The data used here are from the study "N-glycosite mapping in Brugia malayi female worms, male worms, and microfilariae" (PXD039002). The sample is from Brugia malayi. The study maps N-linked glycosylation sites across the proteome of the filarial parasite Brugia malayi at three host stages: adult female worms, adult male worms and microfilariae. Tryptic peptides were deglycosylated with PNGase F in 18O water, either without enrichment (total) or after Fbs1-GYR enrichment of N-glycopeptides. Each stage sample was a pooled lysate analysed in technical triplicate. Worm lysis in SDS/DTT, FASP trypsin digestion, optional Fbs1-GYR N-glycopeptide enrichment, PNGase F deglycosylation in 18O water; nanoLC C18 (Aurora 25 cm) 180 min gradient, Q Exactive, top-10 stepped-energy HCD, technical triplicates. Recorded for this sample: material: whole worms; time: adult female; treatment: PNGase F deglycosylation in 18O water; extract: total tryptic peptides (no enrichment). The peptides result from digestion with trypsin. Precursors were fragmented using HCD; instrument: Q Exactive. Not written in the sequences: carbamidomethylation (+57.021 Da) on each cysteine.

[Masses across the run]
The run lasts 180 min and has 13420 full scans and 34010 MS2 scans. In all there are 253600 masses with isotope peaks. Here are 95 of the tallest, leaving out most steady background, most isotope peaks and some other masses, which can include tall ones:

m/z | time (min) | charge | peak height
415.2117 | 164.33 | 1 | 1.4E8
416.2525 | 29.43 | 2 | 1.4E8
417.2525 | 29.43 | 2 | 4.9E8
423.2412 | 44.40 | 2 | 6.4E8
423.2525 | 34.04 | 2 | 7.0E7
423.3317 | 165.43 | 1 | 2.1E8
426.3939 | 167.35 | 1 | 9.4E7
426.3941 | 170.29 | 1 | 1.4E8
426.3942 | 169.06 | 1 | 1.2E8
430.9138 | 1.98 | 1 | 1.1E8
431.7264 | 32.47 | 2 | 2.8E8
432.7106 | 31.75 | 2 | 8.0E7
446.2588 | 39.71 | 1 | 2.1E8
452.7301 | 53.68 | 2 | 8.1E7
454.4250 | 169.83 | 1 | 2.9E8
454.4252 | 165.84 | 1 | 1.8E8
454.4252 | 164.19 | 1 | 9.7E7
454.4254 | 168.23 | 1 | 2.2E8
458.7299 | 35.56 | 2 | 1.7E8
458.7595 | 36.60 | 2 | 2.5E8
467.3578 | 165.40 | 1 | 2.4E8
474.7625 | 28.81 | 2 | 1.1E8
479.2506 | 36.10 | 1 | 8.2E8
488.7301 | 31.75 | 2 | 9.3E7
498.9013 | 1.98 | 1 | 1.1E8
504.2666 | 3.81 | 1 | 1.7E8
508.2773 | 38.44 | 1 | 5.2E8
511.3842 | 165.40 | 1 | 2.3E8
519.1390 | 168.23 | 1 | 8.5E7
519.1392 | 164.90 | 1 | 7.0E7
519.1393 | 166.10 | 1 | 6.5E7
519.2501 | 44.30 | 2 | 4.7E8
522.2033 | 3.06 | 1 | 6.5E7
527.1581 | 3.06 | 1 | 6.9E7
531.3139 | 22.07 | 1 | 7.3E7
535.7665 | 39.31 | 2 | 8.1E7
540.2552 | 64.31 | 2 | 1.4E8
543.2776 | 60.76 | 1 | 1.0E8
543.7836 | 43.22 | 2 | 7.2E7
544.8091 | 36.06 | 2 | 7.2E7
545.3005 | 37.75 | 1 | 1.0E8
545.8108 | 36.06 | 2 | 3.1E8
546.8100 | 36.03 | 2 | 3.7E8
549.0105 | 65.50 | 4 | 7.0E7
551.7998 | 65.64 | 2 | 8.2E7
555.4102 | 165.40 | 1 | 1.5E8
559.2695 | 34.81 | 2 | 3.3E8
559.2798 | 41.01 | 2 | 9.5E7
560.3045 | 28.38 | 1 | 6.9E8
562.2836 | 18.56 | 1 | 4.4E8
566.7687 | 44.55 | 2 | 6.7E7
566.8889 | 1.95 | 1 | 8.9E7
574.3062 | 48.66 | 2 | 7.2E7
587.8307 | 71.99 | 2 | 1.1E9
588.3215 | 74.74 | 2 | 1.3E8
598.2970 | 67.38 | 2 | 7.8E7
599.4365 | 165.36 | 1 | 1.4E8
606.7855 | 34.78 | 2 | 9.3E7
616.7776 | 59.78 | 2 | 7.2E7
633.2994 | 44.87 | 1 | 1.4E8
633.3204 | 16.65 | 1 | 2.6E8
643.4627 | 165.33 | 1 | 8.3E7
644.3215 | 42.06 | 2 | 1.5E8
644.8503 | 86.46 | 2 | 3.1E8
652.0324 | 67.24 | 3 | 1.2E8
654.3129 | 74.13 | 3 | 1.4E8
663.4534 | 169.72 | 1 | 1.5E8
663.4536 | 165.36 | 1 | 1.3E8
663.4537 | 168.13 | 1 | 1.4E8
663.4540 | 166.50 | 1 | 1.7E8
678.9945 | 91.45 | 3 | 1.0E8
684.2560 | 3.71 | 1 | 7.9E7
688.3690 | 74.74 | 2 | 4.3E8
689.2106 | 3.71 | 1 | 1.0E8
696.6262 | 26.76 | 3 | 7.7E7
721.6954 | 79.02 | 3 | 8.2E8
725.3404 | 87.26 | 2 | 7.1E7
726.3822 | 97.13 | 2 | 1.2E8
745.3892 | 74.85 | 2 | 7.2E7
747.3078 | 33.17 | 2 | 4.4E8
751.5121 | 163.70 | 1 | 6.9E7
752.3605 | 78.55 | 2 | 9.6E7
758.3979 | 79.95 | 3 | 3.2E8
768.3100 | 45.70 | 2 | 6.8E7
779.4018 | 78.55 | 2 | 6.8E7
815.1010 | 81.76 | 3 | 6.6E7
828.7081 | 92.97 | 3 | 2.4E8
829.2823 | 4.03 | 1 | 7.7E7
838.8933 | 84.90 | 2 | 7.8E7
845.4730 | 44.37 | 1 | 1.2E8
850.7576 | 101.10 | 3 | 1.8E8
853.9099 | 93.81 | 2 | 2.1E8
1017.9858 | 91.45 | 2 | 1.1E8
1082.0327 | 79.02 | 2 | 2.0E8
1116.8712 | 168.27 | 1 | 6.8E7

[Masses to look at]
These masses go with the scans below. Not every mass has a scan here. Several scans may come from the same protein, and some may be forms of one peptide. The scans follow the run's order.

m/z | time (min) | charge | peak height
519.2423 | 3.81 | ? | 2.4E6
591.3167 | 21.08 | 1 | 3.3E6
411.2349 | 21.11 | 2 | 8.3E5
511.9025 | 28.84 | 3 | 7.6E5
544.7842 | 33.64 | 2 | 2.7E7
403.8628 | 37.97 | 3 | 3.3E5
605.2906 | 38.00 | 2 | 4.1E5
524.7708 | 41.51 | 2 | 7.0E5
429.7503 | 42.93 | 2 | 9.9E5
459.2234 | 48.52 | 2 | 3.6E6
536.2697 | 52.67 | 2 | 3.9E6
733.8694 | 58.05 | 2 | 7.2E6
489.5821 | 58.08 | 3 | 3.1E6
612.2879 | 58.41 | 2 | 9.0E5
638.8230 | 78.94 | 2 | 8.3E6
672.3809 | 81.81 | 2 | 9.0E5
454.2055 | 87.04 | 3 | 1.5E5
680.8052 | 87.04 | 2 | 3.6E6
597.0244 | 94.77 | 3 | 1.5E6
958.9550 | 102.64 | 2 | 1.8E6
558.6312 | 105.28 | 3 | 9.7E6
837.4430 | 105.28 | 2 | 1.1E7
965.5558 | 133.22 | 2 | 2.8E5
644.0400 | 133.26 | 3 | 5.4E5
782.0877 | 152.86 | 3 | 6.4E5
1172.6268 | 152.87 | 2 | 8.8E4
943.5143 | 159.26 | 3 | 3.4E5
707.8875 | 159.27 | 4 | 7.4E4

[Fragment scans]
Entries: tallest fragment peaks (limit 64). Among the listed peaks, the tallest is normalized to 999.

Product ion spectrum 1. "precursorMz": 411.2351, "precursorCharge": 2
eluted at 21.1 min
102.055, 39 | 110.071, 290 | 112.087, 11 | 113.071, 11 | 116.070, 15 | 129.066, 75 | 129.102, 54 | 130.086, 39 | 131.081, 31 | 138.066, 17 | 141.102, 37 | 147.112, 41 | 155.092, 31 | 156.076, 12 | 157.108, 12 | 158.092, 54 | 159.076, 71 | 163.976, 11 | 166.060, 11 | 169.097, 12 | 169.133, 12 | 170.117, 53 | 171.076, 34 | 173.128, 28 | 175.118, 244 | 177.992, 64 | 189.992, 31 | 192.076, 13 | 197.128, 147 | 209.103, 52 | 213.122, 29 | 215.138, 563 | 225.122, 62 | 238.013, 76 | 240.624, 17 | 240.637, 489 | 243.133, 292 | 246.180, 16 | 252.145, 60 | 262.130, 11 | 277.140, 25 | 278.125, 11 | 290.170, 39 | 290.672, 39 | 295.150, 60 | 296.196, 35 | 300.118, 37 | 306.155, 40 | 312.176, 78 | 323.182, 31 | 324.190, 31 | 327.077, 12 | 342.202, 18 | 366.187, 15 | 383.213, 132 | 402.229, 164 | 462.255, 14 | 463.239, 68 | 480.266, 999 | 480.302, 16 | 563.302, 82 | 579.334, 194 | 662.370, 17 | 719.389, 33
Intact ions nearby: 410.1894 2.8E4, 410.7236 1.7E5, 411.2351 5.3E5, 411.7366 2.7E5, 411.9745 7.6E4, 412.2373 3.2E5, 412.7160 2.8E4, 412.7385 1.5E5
Candidate: EIVPAHR
Chance of being right: 99%
Also possible: n/a
Protein: L-lactate dehydrogenase (Bma-ldh-1, A0A0I9N7Y1)
Peak identities: {"175.118": "y1", "312.176": "y2", "383.213": "y3", "480.266": "y4", "240.637": "y4(2+)", "579.334": "y5", "290.170": "y5(2+)", "243.133": "b2", "342.202": "b3", "157.108": "y1-H2O", "158.092": "y1-NH3", "295.150": "y2-NH3", "366.187": "y3-NH3", "462.255": "y4-H2O", "463.239": "y4-NH3", "225.122": "b2-H2O", "324.190": "b3-H2O", "102.055": "a1", "215.138": "a2", "402.229": "parent-H2O(2+)", "141.102": "PA-CO internal", "169.097": "PA internal", "169.133": "VP-CO internal", "197.128": "VP internal", "209.103": "AH internal", "306.155": "PAH internal", "110.071": "immonium H", "112.087": "immonium R-NH3"}

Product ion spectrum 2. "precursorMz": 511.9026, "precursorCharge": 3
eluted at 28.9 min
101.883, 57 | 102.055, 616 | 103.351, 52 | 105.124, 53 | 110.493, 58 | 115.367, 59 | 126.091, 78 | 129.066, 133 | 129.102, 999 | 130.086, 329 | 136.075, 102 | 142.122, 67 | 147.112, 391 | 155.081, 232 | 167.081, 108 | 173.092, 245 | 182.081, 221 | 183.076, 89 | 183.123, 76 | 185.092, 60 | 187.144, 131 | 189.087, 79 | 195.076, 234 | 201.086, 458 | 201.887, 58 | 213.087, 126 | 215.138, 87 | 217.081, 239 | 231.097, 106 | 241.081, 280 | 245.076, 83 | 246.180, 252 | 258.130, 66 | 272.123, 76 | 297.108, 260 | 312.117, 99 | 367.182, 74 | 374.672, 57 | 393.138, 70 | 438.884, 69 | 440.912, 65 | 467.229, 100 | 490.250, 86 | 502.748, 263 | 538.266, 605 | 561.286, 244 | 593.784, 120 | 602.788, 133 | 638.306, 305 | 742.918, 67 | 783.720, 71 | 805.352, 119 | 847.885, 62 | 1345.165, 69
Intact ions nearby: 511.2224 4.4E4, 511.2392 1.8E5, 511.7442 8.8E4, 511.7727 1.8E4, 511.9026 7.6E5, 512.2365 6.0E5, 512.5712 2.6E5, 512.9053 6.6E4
Candidate: EEAEAAKDEADEVK
Chance of being right: 99%
Also possible: n/a
Protein: BMA-LEV-11, isoform b (Bma-lev-11, A0A0J9YAZ2)
Peak identities: {"147.112": "y1", "246.180": "y2", "490.250": "y4", "561.286": "y5", "805.352": "y7", "467.229": "y8(2+)", "502.748": "y9(2+)", "538.266": "y10(2+)", "602.788": "y11(2+)", "638.306": "y12(2+)", "129.102": "y1-H2O", "130.086": "y1-NH3", "593.784": "y11-H2O(2+)", "241.081": "b2-H2O", "312.117": "b3-H2O", "102.055": "a1", "231.097": "a2", "173.092": "EA-CO internal", "183.076": "EA-H2O internal", "201.086": "EA internal", "217.081": "DE-CO internal", "245.076": "DE internal", "272.123": "AEA internal"}

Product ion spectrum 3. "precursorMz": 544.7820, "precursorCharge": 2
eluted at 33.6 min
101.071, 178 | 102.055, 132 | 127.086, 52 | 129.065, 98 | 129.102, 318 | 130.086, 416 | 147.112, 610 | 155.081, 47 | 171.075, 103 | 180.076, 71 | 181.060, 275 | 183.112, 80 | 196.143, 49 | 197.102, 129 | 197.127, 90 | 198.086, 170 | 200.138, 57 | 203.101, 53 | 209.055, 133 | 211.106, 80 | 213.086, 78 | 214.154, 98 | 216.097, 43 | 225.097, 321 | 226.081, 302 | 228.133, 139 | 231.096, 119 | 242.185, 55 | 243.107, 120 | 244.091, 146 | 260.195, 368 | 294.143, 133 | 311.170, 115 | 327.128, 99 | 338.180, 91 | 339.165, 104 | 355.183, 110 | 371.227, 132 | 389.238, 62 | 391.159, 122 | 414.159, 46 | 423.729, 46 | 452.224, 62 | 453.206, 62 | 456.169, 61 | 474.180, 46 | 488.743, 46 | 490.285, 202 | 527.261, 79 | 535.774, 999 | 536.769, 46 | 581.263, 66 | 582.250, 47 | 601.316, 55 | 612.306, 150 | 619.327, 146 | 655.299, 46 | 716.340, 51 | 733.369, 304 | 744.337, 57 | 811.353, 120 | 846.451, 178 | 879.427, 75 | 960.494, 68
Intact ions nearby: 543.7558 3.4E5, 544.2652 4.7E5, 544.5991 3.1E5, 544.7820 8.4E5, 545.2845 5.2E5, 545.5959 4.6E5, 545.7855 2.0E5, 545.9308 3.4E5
Candidate: QNLNETEIK
Chance of being right: 99%
Also possible: n/a
Protein: L-lactate dehydrogenase (Bma-ldh-1, A0A0I9N7Y1)
Peak identities: {"147.112": "y1", "260.195": "y2", "389.238": "y3", "490.285": "y4", "619.327": "y5", "733.369": "y6", "846.451": "y7", "423.729": "y7(2+)", "960.494": "y8", "243.107": "b2", "129.102": "y1-H2O", "130.086": "y1-NH3", "242.185": "y2-H2O", "371.227": "y3-H2O", "601.316": "y5-H2O", "716.340": "y6-NH3", "225.097": "b2-H2O", "226.081": "b2-NH3", "338.180": "b3-H2O", "339.165": "b3-NH3", "452.224": "b4-H2O", "453.206": "b4-NH3", "581.263": "b5-H2O", "582.250": "b5-NH3", "811.353": "b7-H2O", "101.071": "a1", "535.774": "parent-H2O(2+)", "200.138": "NL-CO internal", "203.101": "ET-CO internal", "213.086": "ET-H2O internal", "216.097": "NE-CO internal", "228.133": "NL internal", "231.096": "ET internal", "244.091": "NE internal", "474.180": "NETE internal", "102.055": "immonium E"}

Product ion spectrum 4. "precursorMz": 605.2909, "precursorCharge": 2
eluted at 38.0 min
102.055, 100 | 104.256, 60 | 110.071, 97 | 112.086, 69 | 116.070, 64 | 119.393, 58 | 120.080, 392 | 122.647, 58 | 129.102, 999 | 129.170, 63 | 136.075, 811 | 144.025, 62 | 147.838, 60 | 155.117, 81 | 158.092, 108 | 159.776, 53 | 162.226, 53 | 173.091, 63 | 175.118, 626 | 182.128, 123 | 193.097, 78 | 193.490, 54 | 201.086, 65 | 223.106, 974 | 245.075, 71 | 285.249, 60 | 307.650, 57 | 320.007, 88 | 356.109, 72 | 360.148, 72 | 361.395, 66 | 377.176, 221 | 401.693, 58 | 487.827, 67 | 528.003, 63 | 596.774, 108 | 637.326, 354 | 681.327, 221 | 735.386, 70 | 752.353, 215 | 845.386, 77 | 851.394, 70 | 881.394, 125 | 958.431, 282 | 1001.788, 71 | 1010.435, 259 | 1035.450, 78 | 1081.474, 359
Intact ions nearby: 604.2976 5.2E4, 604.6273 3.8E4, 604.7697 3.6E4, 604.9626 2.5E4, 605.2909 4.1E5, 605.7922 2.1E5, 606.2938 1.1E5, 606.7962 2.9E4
Candidate: KAEEDFISDR
Chance of being right: 99%
Also possible: n/a
Protein: Clathrin light chain (Bma-clic-1, A0A1P6BIC6)
Peak identities: {"175.118": "y1", "377.176": "y3", "637.326": "y5", "752.353": "y6", "881.394": "y7", "1010.435": "y8", "1081.474": "y9", "1035.450": "b9", "158.092": "y1-NH3", "360.148": "y3-NH3", "182.128": "b2-H2O", "596.774": "parent-NH3(2+)", "102.055": "immonium E", "112.086": "immonium R-NH3", "120.080": "immonium F"}

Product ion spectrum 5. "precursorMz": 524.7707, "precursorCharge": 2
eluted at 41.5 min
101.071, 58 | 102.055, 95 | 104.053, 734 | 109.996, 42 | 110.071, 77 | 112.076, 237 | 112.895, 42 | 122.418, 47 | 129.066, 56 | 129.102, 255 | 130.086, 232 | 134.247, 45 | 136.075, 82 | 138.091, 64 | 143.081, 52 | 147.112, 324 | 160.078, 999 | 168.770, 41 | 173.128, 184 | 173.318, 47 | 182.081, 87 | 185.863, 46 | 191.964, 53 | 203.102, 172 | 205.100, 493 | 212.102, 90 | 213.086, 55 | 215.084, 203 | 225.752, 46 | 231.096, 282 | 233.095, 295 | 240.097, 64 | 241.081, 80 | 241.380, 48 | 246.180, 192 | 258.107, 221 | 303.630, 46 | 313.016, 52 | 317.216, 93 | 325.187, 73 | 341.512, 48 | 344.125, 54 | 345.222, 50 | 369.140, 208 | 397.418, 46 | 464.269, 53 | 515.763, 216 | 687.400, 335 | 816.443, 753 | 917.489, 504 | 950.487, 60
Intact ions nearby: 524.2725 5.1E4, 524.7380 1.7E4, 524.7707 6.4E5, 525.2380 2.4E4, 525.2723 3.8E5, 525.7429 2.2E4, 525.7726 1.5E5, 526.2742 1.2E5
Candidate: MTEEQLAVK
Chance of being right: 99%
Also possible: n/a
Protein: 26S proteasome non-ATPase regulatory subunit 14 (bma-rpn-11, A0A0K0IZC2)
Peak identities: {"147.112": "y1", "246.180": "y2", "317.216": "y3", "687.400": "y6", "816.443": "y7", "917.489": "y8", "233.095": "b2", "129.102": "y1-H2O", "130.086": "y1-NH3", "215.084": "b2-H2O", "344.125": "b3-H2O", "205.100": "a2", "515.763": "parent-H2O(2+)", "203.102": "TE-CO internal", "213.086": "TE-H2O internal", "231.096": "TE internal", "240.097": "EQ-H2O internal", "258.107": "EQ internal", "101.071": "immonium Q", "102.055": "immonium E", "104.053": "immonium M"}

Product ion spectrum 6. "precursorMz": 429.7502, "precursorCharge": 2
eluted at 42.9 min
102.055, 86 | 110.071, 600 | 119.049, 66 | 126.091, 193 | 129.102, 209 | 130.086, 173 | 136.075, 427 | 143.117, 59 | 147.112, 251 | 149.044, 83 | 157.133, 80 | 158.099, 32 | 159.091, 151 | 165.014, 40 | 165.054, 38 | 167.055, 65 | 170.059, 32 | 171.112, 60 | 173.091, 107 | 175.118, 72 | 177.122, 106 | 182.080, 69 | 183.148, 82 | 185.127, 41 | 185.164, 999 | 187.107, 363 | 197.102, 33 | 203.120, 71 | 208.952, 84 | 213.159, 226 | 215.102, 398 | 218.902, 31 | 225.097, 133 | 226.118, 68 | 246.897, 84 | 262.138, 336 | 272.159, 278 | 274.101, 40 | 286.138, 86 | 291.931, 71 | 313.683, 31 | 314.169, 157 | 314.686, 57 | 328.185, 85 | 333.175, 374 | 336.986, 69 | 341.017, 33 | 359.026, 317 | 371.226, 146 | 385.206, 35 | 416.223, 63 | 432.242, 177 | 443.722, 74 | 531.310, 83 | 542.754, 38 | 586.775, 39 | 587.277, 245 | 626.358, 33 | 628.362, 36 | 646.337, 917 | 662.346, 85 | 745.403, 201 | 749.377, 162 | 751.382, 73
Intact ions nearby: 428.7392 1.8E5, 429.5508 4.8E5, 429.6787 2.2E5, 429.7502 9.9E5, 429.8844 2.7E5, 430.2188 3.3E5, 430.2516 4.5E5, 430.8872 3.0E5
Candidate: LVDVVADK
Chance of being right: 99%
Also possible: n/a
Protein: L-lactate dehydrogenase (Bma-ldh-1, A0A0I9N7Y1)
Peak identities: {"147.112": "y1", "262.138": "y2", "333.175": "y3", "432.242": "y4", "531.310": "y5", "646.337": "y6", "745.403": "y7", "213.159": "b2", "328.185": "b3", "129.102": "y1-H2O", "130.086": "y1-NH3", "185.164": "a2", "286.138": "VAD internal", "314.169": "VDV internal", "385.206": "DVVA internal"}

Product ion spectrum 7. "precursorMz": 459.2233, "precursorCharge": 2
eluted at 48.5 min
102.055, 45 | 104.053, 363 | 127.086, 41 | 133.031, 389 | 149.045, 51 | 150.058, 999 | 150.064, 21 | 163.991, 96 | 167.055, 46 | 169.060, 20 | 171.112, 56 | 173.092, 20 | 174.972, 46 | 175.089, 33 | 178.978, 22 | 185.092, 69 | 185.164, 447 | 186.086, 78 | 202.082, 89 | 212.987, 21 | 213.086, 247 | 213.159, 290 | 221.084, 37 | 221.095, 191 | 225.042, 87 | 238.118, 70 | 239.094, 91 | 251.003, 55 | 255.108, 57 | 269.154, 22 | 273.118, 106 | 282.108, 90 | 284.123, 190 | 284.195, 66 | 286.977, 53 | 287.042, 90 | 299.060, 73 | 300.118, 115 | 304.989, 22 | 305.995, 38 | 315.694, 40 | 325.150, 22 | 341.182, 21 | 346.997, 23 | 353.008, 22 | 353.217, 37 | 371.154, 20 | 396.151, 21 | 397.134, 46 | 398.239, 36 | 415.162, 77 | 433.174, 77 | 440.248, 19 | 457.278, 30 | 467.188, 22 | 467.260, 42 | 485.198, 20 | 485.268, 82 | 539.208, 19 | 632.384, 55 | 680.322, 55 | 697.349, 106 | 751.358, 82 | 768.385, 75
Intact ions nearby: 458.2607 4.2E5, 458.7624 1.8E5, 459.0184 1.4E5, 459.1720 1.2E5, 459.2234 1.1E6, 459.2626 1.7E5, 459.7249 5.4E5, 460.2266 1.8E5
Candidate: LVANSPDAM
Chance of being right: 99%
Also possible: n/a
Protein: L-lactate dehydrogenase (Bma-ldh-1, A0A0I9N7Y1)
Peak identities: {"150.058": "y1", "221.095": "y2", "433.174": "y4", "213.159": "b2", "284.195": "b3", "398.239": "b4", "485.268": "b5", "697.349": "b7", "768.385": "b8", "415.162": "y4-H2O", "467.260": "b5-H2O", "680.322": "b7-NH3", "751.358": "b8-NH3", "185.164": "a2", "457.278": "a5", "171.112": "VA internal", "185.092": "SP internal", "186.086": "AN internal", "202.082": "NS internal", "213.086": "PD internal", "255.108": "ANS-H2O internal", "273.118": "ANS internal", "282.108": "SPD-H2O internal", "284.123": "PDA internal", "300.118": "SPD internal", "371.154": "SPDA internal", "104.053": "immonium M"}

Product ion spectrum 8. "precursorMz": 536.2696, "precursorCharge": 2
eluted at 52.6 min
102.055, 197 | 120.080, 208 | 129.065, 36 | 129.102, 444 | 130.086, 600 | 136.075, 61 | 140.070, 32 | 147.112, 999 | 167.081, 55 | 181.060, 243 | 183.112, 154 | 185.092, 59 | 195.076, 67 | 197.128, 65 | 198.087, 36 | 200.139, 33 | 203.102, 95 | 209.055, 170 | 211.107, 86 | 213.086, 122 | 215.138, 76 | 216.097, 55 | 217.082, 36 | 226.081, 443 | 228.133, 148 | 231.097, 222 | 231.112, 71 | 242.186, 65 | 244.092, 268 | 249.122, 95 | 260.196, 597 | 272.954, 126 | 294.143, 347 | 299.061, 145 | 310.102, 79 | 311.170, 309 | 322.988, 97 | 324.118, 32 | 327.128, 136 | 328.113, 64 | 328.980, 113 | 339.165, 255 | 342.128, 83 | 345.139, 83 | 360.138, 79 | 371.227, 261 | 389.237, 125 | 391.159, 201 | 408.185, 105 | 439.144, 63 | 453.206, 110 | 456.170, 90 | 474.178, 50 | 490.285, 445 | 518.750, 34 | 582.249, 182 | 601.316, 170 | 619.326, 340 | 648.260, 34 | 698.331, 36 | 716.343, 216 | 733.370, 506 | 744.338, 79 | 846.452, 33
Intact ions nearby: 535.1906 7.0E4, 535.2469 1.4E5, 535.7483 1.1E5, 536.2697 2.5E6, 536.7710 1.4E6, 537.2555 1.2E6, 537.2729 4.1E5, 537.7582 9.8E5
Relative to scan 3, this peptide measures about 17.02 Da lighter. The peaks in common include that scan's y1, y2, y3, y4, y5, y6 and y7. Shifted by that mass: scan 3's b2 to 226.081.
Candidate: [Gln->pyro-Glu]-QNLNETEIK
Chance of being right: 99%
Also possible: n/a
Protein: L-lactate dehydrogenase (Bma-ldh-1, A0A0I9N7Y1)
Peak identities: {"147.112": "y1", "260.196": "y2", "389.237": "y3", "490.285": "y4", "619.326": "y5", "733.370": "y6", "846.452": "y7", "226.081": "b2", "339.165": "b3", "453.206": "b4", "582.249": "b5", "129.102": "y1-H2O", "130.086": "y1-NH3", "242.186": "y2-H2O", "371.227": "y3-H2O", "601.316": "y5-H2O", "716.343": "y6-NH3", "209.055": "b2-NH3", "198.087": "a2", "311.170": "a3", "200.139": "NL-CO internal", "203.102": "ET-CO internal", "213.086": "ET-H2O internal", "216.097": "NE-CO internal", "228.133": "NL internal", "231.097": "ET internal", "244.092": "NE internal", "327.128": "NET-H2O internal", "342.128": "ETE-H2O internal", "345.139": "NET internal", "360.138": "ETE internal", "474.178": "NETE internal", "102.055": "immonium E"}

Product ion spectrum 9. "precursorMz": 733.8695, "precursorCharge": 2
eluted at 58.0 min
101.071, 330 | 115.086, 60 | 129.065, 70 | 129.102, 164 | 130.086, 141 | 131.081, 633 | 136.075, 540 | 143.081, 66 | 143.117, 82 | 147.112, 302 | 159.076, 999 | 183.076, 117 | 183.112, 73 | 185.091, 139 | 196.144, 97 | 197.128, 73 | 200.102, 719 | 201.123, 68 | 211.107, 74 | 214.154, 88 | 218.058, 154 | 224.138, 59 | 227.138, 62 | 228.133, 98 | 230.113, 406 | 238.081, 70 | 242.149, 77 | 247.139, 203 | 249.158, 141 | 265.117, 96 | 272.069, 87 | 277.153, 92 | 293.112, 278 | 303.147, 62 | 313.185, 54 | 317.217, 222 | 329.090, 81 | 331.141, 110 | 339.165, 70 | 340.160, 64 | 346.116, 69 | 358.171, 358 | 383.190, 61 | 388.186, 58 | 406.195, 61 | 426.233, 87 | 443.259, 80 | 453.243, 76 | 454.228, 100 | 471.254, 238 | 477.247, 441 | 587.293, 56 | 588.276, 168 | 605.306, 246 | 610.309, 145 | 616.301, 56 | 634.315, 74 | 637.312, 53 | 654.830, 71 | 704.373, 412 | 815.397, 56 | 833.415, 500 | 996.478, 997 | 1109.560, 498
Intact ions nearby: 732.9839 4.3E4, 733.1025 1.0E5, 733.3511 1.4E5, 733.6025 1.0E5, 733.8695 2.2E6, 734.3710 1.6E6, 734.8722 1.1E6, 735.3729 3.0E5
Candidate: SAAQLYEVQCGIK
Chance of being right: 99%
Also possible: n/a
Protein: L-lactate dehydrogenase (Bma-ldh-1, A0A0I9N7Y1)
Peak identities: {"147.112": "y1", "317.217": "y3", "477.247": "y4", "605.306": "y5", "704.373": "y6", "833.415": "y7", "996.478": "y8", "1109.560": "y9", "654.830": "y11(2+)", "159.076": "b2", "230.113": "b3", "358.171": "b4", "471.254": "b5", "634.315": "b6", "129.102": "y1-H2O", "130.086": "y1-NH3", "588.276": "y5-NH3", "815.397": "y7-H2O", "610.309": "y10-H2O(2+)", "340.160": "b4-H2O", "453.243": "b5-H2O", "454.228": "b5-NH3", "616.301": "b6-H2O", "131.081": "a2", "443.259": "a5", "115.086": "AA-CO internal", "143.081": "AA internal", "200.102": "AQ internal", "214.154": "QL-CO internal", "218.058": "CG internal", "228.133": "VQ internal", "242.149": "QL internal", "249.158": "LY-CO internal", "265.117": "YE-CO internal", "277.153": "LY internal", "293.112": "YE internal", "313.185": "AQL internal", "331.141": "CGI internal", "346.116": "QCG internal", "388.186": "LYE-H2O internal", "406.195": "LYE internal", "101.071": "immonium Q", "136.075": "immonium Y"}

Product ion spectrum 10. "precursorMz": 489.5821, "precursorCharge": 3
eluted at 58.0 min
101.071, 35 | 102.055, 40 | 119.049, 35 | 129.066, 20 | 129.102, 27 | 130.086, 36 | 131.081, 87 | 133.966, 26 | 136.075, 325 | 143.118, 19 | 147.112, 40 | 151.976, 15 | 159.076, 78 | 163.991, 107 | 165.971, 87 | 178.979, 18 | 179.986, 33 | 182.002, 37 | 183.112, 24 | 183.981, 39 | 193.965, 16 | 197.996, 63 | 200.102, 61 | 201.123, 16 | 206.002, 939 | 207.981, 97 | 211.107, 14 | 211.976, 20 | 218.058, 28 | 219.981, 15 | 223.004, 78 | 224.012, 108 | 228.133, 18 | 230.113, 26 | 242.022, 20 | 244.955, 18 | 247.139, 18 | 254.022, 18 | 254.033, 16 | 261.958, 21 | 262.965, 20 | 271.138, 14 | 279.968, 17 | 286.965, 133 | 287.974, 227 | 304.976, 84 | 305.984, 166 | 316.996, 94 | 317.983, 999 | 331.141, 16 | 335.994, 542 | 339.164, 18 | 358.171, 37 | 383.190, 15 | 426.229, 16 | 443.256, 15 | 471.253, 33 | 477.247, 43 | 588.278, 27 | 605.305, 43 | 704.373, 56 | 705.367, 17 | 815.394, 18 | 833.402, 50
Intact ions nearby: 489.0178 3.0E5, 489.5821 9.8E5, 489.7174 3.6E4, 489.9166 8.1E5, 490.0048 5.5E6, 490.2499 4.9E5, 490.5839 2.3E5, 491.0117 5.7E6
Same neutral mass as scan 9, in a different charge state and at about the same time. The peaks in common include that scan's b2, b3, b4, b5, y1, y4, y5 and y6.
Candidate: SAAQLYEVQCGIK
Chance of being right: 99%
Also possible: n/a
Protein: L-lactate dehydrogenase (Bma-ldh-1, A0A0I9N7Y1)
Peak identities: {"147.112": "y1", "477.247": "y4", "605.305": "y5", "704.373": "y6", "159.076": "b2", "230.113": "b3", "358.171": "b4", "471.253": "b5", "129.102": "y1-H2O", "130.086": "y1-NH3", "588.278": "y5-NH3", "131.081": "a2", "443.256": "a5", "101.071": "immonium Q", "102.055": "immonium E", "136.075": "immonium Y"}

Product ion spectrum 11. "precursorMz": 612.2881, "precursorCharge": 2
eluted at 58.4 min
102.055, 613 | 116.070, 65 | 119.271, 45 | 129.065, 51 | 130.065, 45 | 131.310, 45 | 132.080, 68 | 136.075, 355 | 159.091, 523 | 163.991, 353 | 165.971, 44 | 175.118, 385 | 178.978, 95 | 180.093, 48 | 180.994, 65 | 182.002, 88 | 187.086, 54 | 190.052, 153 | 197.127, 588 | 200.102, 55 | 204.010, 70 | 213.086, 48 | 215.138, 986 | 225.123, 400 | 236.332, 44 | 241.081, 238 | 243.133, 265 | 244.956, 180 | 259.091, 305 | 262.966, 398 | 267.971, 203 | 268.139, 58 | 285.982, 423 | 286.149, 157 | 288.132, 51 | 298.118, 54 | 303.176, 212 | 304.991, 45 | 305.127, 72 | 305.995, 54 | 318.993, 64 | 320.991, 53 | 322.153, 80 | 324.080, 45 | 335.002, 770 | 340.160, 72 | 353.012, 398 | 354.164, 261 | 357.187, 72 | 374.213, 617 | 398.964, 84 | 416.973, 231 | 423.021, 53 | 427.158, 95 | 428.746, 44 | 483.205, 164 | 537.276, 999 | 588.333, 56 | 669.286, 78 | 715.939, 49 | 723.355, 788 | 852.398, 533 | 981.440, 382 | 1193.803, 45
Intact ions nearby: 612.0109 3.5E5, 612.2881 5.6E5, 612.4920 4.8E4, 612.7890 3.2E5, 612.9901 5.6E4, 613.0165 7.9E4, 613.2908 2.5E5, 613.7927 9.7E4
Candidate: ELEEWYAQR
Chance of being right: 99%
Also possible: n/a
Protein: Clathrin light chain (Bma-clic-1, A0A1P6BIC6)
Peak identities: {"175.118": "y1", "303.176": "y2", "374.213": "y3", "537.276": "y4", "723.355": "y5", "852.398": "y6", "981.440": "y7", "243.133": "b2", "286.149": "y2-NH3", "357.187": "y3-NH3", "225.123": "b2-H2O", "354.164": "b3-H2O", "483.205": "b4-H2O", "669.286": "b5-H2O", "102.055": "a1", "215.138": "a2", "200.102": "AQ internal", "241.081": "EE-H2O internal", "259.091": "EE internal", "136.075": "immonium Y", "159.091": "immonium W"}

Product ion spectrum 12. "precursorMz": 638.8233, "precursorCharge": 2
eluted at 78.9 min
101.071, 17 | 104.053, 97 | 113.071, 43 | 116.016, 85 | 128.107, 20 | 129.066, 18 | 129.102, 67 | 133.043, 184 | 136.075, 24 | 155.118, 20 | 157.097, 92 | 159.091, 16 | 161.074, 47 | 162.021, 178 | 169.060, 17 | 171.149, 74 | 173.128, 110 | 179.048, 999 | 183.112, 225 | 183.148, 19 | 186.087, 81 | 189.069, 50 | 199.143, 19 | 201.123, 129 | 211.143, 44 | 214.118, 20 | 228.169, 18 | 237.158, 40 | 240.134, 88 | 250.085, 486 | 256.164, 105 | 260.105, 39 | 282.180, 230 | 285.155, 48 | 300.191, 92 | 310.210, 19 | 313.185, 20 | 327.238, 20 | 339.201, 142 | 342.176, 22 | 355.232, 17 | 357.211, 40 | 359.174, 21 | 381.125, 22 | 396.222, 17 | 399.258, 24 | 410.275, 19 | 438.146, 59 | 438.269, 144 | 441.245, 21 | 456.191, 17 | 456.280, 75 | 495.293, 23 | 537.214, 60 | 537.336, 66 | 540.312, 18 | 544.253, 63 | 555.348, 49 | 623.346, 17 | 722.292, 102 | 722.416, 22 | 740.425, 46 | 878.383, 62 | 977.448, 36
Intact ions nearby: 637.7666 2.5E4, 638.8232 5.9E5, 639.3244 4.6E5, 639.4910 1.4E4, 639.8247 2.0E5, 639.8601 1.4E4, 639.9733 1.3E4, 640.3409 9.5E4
Candidate: VTVVGVGQVGMAC
Chance of being right: 99%
Also possible: n/a
Protein: L-lactate dehydrogenase (Bma-ldh-1, A0A0I9N7Y1)
Peak identities: {"179.048": "y1", "250.085": "y2", "381.125": "y3", "438.146": "y4", "537.214": "y5", "722.292": "y7", "878.383": "y9", "977.448": "y10", "201.123": "b2", "300.191": "b3", "399.258": "b4", "456.280": "b5", "555.348": "b6", "740.425": "b8", "183.112": "b2-H2O", "282.180": "b3-H2O", "438.269": "b5-H2O", "537.336": "b6-H2O", "722.416": "b8-H2O", "173.128": "a2", "129.102": "VG-CO internal", "157.097": "VG internal", "161.074": "GM-CO internal", "171.149": "VV-CO internal", "186.087": "GQ internal", "189.069": "GM internal", "199.143": "VV internal", "214.118": "GVG internal", "256.164": "VVG internal", "260.105": "GMA internal", "285.155": "VGQ internal", "313.185": "VGVG internal", "342.176": "GVGQ internal", "355.232": "VVGV internal", "357.211": "TVVG internal", "359.174": "VGMA internal", "101.071": "immonium Q", "104.053": "immonium M", "133.043": "immonium C(cam)"}

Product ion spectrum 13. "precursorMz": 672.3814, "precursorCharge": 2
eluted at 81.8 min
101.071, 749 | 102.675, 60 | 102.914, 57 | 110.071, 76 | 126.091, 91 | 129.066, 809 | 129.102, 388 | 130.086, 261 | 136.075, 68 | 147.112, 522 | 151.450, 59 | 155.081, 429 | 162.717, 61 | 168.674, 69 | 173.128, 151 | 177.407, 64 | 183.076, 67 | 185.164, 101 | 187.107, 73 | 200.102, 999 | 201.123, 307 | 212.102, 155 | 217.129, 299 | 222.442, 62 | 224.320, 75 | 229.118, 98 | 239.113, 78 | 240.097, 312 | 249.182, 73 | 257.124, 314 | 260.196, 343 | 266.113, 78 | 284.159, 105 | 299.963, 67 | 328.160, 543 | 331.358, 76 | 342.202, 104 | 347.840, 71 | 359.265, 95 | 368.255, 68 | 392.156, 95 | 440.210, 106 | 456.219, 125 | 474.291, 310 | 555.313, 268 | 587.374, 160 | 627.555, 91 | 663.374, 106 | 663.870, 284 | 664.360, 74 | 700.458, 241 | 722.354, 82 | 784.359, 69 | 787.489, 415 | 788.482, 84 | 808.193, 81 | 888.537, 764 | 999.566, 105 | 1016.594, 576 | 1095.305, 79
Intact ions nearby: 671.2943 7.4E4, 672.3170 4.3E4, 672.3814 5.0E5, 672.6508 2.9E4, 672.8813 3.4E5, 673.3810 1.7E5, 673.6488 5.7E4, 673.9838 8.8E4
Candidate: AGAQQTSLLDVLK
Chance of being right: 99%
Also possible: n/a
Protein: BMA-LEV-11, isoform b (Bma-lev-11, A0A0J9YAZ2)
Peak identities: {"147.112": "y1", "260.196": "y2", "359.265": "y3", "474.291": "y4", "587.374": "y5", "700.458": "y6", "787.489": "y7", "888.537": "y8", "1016.594": "y9", "129.066": "b2", "200.102": "b3", "328.160": "b4", "456.219": "b5", "129.102": "y1-H2O", "130.086": "y1-NH3", "999.566": "y9-NH3", "101.071": "a2", "663.374": "parent-H2O(2+)", "663.870": "parent-NH3(2+)", "173.128": "SL-CO internal", "201.123": "SL internal", "229.118": "LD internal", "257.124": "QQ internal", "342.202": "LLD internal"}

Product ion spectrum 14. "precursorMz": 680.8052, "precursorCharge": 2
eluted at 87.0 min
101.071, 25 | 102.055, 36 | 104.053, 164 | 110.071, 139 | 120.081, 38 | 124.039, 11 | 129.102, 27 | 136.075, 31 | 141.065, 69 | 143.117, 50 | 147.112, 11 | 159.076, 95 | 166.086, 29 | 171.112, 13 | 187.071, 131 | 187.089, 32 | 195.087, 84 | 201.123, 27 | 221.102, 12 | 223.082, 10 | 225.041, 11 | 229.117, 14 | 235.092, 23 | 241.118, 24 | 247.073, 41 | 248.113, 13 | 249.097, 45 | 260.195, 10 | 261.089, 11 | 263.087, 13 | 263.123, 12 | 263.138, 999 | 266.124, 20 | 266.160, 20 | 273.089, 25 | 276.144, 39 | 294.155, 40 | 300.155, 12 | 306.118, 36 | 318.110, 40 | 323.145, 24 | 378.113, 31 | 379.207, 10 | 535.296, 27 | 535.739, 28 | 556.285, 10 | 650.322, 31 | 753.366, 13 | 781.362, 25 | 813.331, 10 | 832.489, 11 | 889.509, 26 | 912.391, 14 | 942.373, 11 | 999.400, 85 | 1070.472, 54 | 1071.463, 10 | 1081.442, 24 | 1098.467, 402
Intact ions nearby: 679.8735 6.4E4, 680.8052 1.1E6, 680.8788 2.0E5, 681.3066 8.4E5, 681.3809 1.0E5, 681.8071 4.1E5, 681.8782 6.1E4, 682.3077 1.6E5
Candidate: GEMMDLQHGVPF
Chance of being right: 99%
Also possible: n/a
Protein: L-lactate dehydrogenase (Bma-ldh-1, A0A0I9N7Y1)
Peak identities: {"166.086": "y1", "263.138": "y2", "556.285": "y5", "187.071": "b2", "318.110": "b3", "942.373": "b8", "999.400": "b9", "1098.467": "b10", "1081.442": "b10-NH3", "159.076": "a2", "1070.472": "a10", "195.087": "HG internal", "201.123": "DL-CO internal", "229.117": "DL internal", "235.092": "MM-CO internal", "247.073": "MD internal", "261.089": "EM internal", "263.087": "MM internal", "266.124": "QH internal", "294.155": "HGV internal", "323.145": "QHG internal", "378.113": "MMD internal", "379.207": "LQH internal", "101.071": "immonium Q", "102.055": "immonium E", "104.053": "immonium M", "110.071": "immonium H", "120.081": "immonium F"}

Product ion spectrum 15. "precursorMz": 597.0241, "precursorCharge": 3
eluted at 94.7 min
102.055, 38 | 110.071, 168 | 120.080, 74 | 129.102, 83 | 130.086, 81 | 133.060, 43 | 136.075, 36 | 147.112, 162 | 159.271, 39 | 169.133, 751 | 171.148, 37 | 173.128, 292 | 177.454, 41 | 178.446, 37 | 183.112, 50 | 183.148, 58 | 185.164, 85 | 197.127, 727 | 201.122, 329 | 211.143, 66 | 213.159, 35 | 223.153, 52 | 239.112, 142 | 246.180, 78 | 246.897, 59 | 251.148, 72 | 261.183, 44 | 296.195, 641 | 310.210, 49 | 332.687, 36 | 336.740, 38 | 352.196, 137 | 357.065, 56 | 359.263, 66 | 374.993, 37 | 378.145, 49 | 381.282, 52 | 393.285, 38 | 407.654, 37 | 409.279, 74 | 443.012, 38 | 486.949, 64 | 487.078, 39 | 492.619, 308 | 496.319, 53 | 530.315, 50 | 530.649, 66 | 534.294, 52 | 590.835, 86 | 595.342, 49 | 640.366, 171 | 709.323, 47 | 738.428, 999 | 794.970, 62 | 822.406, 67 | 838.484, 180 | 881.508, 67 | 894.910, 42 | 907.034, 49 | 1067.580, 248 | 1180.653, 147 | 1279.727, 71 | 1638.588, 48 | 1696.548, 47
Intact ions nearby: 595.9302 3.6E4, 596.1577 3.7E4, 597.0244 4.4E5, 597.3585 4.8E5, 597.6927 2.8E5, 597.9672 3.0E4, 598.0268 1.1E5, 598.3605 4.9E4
Candidate: LSLPVVLGENGITHIVK
Chance of being right: 99%
Also possible: n/a
Protein: L-lactate dehydrogenase (Bma-ldh-1, A0A0I9N7Y1)
Peak identities: {"147.112": "y1", "246.180": "y2", "359.263": "y3", "496.319": "y4", "881.508": "y8", "1067.580": "y10", "534.294": "y10(2+)", "1180.653": "y11", "590.835": "y11(2+)", "1279.727": "y12", "640.366": "y12(2+)", "738.428": "y14(2+)", "492.619": "y14(3+)", "794.970": "y15(2+)", "530.315": "y15(3+)", "838.484": "y16(2+)", "201.122": "b2", "129.102": "y1-H2O", "130.086": "y1-NH3", "183.112": "b2-H2O", "296.195": "b3-H2O", "173.128": "a2", "169.133": "PV-CO internal", "183.148": "LP-CO internal", "185.164": "VL-CO internal", "197.127": "PV internal", "211.143": "LP internal", "213.159": "VL internal", "223.153": "HI-CO internal", "239.112": "TH internal", "251.148": "HI internal", "310.210": "LPV internal", "352.196": "ITH internal", "409.279": "LPVV internal", "595.342": "PVVLGE internal", "102.055": "immonium E", "110.071": "immonium H", "530.649": "y15(3+) isotope"}

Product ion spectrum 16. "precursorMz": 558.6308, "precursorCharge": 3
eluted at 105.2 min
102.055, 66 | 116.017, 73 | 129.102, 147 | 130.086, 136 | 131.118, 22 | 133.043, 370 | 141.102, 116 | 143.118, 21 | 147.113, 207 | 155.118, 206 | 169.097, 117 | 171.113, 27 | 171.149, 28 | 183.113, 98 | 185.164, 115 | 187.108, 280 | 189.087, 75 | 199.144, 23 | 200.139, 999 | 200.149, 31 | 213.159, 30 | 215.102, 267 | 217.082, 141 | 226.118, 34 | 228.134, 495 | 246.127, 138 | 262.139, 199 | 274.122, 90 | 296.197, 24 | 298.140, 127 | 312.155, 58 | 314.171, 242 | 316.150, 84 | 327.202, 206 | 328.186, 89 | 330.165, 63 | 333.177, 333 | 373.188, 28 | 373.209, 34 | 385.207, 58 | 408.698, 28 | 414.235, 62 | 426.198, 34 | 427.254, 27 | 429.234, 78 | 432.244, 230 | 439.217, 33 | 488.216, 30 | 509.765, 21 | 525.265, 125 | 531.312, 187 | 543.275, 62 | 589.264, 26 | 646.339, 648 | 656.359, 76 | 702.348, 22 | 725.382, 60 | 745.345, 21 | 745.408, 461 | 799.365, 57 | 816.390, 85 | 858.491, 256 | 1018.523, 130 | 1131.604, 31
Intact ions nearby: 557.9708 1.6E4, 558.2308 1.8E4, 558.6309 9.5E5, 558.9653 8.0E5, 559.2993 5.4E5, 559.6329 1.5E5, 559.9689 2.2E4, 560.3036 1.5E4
Relative to scan 6, the neutral mass is about 815.38 Da heavier. Recurring here: scan 6's y1, y2, y3, y4, y5, y6 and y7.
Candidate: NIVSELCLVDVVADK
Chance of being right: 99%
Also possible: n/a
Protein: L-lactate dehydrogenase (Bma-ldh-1, A0A0I9N7Y1)
Peak identities: {"147.113": "y1", "262.139": "y2", "333.177": "y3", "432.244": "y4", "531.312": "y5", "646.339": "y6", "745.408": "y7", "373.209": "y7(2+)", "858.491": "y8", "1018.523": "y9", "509.765": "y9(2+)", "1131.604": "y10", "228.134": "b2", "327.202": "b3", "414.235": "b4", "543.275": "b5", "656.359": "b6", "816.390": "b7", "129.102": "y1-H2O", "130.086": "y1-NH3", "316.150": "y3-NH3", "525.265": "b5-H2O", "799.365": "b7-NH3", "200.139": "a2", "143.118": "VA-CO internal", "169.097": "VS-H2O internal", "171.113": "VA internal", "171.149": "VV-CO internal", "185.164": "IV-CO internal", "187.108": "VS internal", "189.087": "SE-CO internal", "199.144": "VV internal", "213.159": "IV internal", "215.102": "VD internal", "217.082": "SE internal", "246.127": "LC-CO internal", "274.122": "LC internal", "312.155": "SEL-H2O internal", "314.171": "VDV internal", "328.186": "LVD internal", "330.165": "SEL internal", "373.188": "CLV internal", "385.207": "DVVA internal", "427.254": "LVDV internal", "429.234": "IVSE internal", "488.216": "CLVD internal", "102.055": "immonium E", "133.043": "immonium C(cam)"}

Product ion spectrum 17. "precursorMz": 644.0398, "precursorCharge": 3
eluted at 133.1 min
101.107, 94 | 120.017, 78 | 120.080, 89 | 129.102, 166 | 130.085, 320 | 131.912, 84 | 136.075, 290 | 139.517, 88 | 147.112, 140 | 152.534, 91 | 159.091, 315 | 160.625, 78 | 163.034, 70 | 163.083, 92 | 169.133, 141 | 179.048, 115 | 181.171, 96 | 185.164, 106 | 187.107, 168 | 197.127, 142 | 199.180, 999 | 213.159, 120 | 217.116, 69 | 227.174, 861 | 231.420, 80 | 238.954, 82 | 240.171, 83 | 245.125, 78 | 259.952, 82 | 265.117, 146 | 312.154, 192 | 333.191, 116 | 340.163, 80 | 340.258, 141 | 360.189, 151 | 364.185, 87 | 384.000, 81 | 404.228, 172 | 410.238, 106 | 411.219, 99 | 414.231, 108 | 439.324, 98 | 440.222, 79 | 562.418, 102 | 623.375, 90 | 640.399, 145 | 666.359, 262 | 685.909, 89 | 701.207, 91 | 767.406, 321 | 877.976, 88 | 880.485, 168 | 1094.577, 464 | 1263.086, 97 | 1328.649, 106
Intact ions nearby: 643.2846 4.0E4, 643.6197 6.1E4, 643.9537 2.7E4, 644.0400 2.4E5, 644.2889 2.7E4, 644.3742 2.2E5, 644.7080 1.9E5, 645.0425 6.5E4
Candidate: LLIVSNPVDVLTYVAWK
Chance of being right: 99%
Also possible: n/a
Protein: L-lactate dehydrogenase (Bma-ldh-1, A0A0I9N7Y1)
Peak identities: {"147.112": "y1", "333.191": "y2", "404.228": "y3", "666.359": "y5", "767.406": "y6", "880.485": "y7", "1094.577": "y9", "227.174": "b2", "340.258": "b3", "439.324": "b4", "640.399": "b6", "129.102": "y1-H2O", "130.085": "y1-NH3", "623.375": "b6-NH3", "199.180": "a2", "169.133": "PV-CO internal", "185.164": "IV-CO internal", "187.107": "VS internal", "197.127": "PV internal", "213.159": "IV internal", "265.117": "TY internal", "312.154": "PVD internal", "364.185": "TYV internal", "411.219": "PVDV internal", "414.231": "IVSN internal", "101.107": "immonium K", "136.075": "immonium Y", "159.091": "immonium W"}

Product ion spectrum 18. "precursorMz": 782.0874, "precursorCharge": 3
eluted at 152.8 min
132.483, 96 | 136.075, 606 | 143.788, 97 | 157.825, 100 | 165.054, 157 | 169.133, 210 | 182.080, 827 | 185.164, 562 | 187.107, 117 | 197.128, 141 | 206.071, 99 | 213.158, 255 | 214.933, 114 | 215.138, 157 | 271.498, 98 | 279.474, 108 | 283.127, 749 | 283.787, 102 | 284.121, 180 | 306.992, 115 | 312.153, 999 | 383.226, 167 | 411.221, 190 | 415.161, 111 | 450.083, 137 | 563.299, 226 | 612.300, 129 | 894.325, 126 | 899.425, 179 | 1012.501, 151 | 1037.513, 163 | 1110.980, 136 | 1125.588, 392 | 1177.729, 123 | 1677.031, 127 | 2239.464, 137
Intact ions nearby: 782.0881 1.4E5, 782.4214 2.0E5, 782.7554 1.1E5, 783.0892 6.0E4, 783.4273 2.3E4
Candidate: LVANSPDAMLLIVSNPVDVLTY
Chance of being right: 90%
Also possible: n/a
Protein: L-lactate dehydrogenase (Bma-ldh-1, A0A0I9N7Y1)
Peak identities: {"182.080": "y1", "283.127": "y2", "213.158": "b2", "899.425": "b9", "1012.501": "b10", "1125.588": "b11", "185.164": "a2", "169.133": "PV-CO internal", "187.107": "VS internal", "197.128": "PV internal", "215.138": "LT internal", "284.121": "PDA internal", "312.153": "PVD internal", "411.221": "PVDV internal", "415.161": "PDAM internal", "136.075": "immonium Y"}

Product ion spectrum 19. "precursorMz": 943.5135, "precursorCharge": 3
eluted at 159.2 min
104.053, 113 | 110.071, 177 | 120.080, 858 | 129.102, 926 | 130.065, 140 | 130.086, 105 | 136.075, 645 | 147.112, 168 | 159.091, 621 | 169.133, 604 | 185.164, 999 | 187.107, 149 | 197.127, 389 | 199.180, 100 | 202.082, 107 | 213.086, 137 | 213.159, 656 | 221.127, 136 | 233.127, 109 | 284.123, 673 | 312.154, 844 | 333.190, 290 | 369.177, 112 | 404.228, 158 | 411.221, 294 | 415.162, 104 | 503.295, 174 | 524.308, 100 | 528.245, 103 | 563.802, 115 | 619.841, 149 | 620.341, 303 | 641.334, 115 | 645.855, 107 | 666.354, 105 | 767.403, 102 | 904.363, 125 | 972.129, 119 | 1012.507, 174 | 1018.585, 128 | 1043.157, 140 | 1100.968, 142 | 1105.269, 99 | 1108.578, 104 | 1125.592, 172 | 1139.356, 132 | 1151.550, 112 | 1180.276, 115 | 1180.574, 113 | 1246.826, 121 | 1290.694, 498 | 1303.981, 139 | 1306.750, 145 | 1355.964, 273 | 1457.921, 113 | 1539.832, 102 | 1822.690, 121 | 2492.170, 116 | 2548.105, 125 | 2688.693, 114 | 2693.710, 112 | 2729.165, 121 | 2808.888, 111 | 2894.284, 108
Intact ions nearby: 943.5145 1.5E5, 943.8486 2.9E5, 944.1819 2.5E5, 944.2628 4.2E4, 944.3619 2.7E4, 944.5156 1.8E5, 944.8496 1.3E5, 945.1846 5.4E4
Compared with scan 18, this peptide measures about 484.28 Da heavier. The peaks in common include that scan's b2, b10 and b11. Shifted by that mass: scan 18's y1 to 666.354 (y5 here), y2 to 767.403 (y6 here).
Candidate: LVANSPDAMLLIVSNPVDVLTYVAWK
Chance of being right: 90%
Also possible: n/a
Protein: L-lactate dehydrogenase (Bma-ldh-1, A0A0I9N7Y1)
Peak identities: {"147.112": "y1", "333.190": "y2", "404.228": "y3", "503.295": "y4", "666.354": "y5", "767.403": "y6", "1290.694": "y11", "645.855": "y11(2+)", "213.159": "b2", "1012.507": "b10", "1125.592": "b11", "129.102": "y1-H2O", "130.086": "y1-NH3", "185.164": "a2", "284.123": "PDA internal", "312.154": "PVD internal", "411.221": "PVDV internal", "415.162": "PDAM internal", "524.308": "PVDVL internal", "528.245": "PDAML internal", "641.334": "PDAMLL internal", "104.053": "immonium M", "136.075": "immonium Y", "159.091": "immonium W"}

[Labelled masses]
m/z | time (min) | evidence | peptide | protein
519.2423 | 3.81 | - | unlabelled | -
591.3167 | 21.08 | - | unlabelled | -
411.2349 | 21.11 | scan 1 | EIVPAHR | Bma-ldh-1
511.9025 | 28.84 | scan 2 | EEAEAAKDEADEVK | Bma-lev-11
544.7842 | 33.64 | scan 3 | QNLNETEIK | Bma-ldh-1
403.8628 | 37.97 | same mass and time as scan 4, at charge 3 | KAEEDFISDR | Bma-clic-1
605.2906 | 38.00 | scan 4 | KAEEDFISDR | Bma-clic-1
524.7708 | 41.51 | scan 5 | MTEEQLAVK | bma-rpn-11
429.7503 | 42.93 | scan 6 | LVDVVADK | Bma-ldh-1
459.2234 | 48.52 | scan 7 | LVANSPDAM | Bma-ldh-1
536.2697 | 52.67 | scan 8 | [Gln->pyro-Glu]-QNLNETEIK | Bma-ldh-1
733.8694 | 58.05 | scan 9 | SAAQLYEVQCGIK | Bma-ldh-1
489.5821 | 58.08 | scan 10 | SAAQLYEVQCGIK | Bma-ldh-1
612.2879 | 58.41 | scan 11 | ELEEWYAQR | Bma-clic-1
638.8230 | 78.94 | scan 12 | VTVVGVGQVGMAC | Bma-ldh-1
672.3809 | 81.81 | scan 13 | AGAQQTSLLDVLK | Bma-lev-11
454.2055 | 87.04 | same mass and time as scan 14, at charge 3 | GEMMDLQHGVPF | Bma-ldh-1
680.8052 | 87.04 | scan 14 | GEMMDLQHGVPF | Bma-ldh-1
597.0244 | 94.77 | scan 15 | LSLPVVLGENGITHIVK | Bma-ldh-1
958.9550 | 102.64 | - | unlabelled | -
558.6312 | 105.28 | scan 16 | NIVSELCLVDVVADK | Bma-ldh-1
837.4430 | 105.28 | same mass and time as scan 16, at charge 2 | NIVSELCLVDVVADK | Bma-ldh-1
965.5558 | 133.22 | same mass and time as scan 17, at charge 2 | LLIVSNPVDVLTYVAWK | Bma-ldh-1
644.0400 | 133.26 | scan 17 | LLIVSNPVDVLTYVAWK | Bma-ldh-1
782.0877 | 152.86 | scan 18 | LVANSPDAMLLIVSNPVDVLTY | Bma-ldh-1
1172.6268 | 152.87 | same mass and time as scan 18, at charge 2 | LVANSPDAMLLIVSNPVDVLTY | Bma-ldh-1
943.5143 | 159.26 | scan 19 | LVANSPDAMLLIVSNPVDVLTYVAWK | Bma-ldh-1
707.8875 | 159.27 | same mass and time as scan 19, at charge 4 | LVANSPDAMLLIVSNPVDVLTYVAWK | Bma-ldh-1

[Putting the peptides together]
- Scans 1, 3, 6, 7, 8, 9, 10, 12, 14, 15, 16, 17, 18 and 19: 12 peptides of L-lactate dehydrogenase (Bma-ldh-1, A0A0I9N7Y1). These scans cover residues 29-35, 41-53, 61-75, 78-89, 142-167, 308-333 and 338-350 of its 352 residues.
- Scans 2 and 13: 2 peptides of BMA-LEV-11, isoform b (Bma-lev-11, A0A0J9YAZ2). These scans cover residues 7-19 and 27-40 of its 256 residues.
- Scans 4 and 11: 2 peptides of Clathrin light chain (Bma-clic-1, A0A1P6BIC6). These scans cover residues 330-338 and 351-360 of its 404 residues.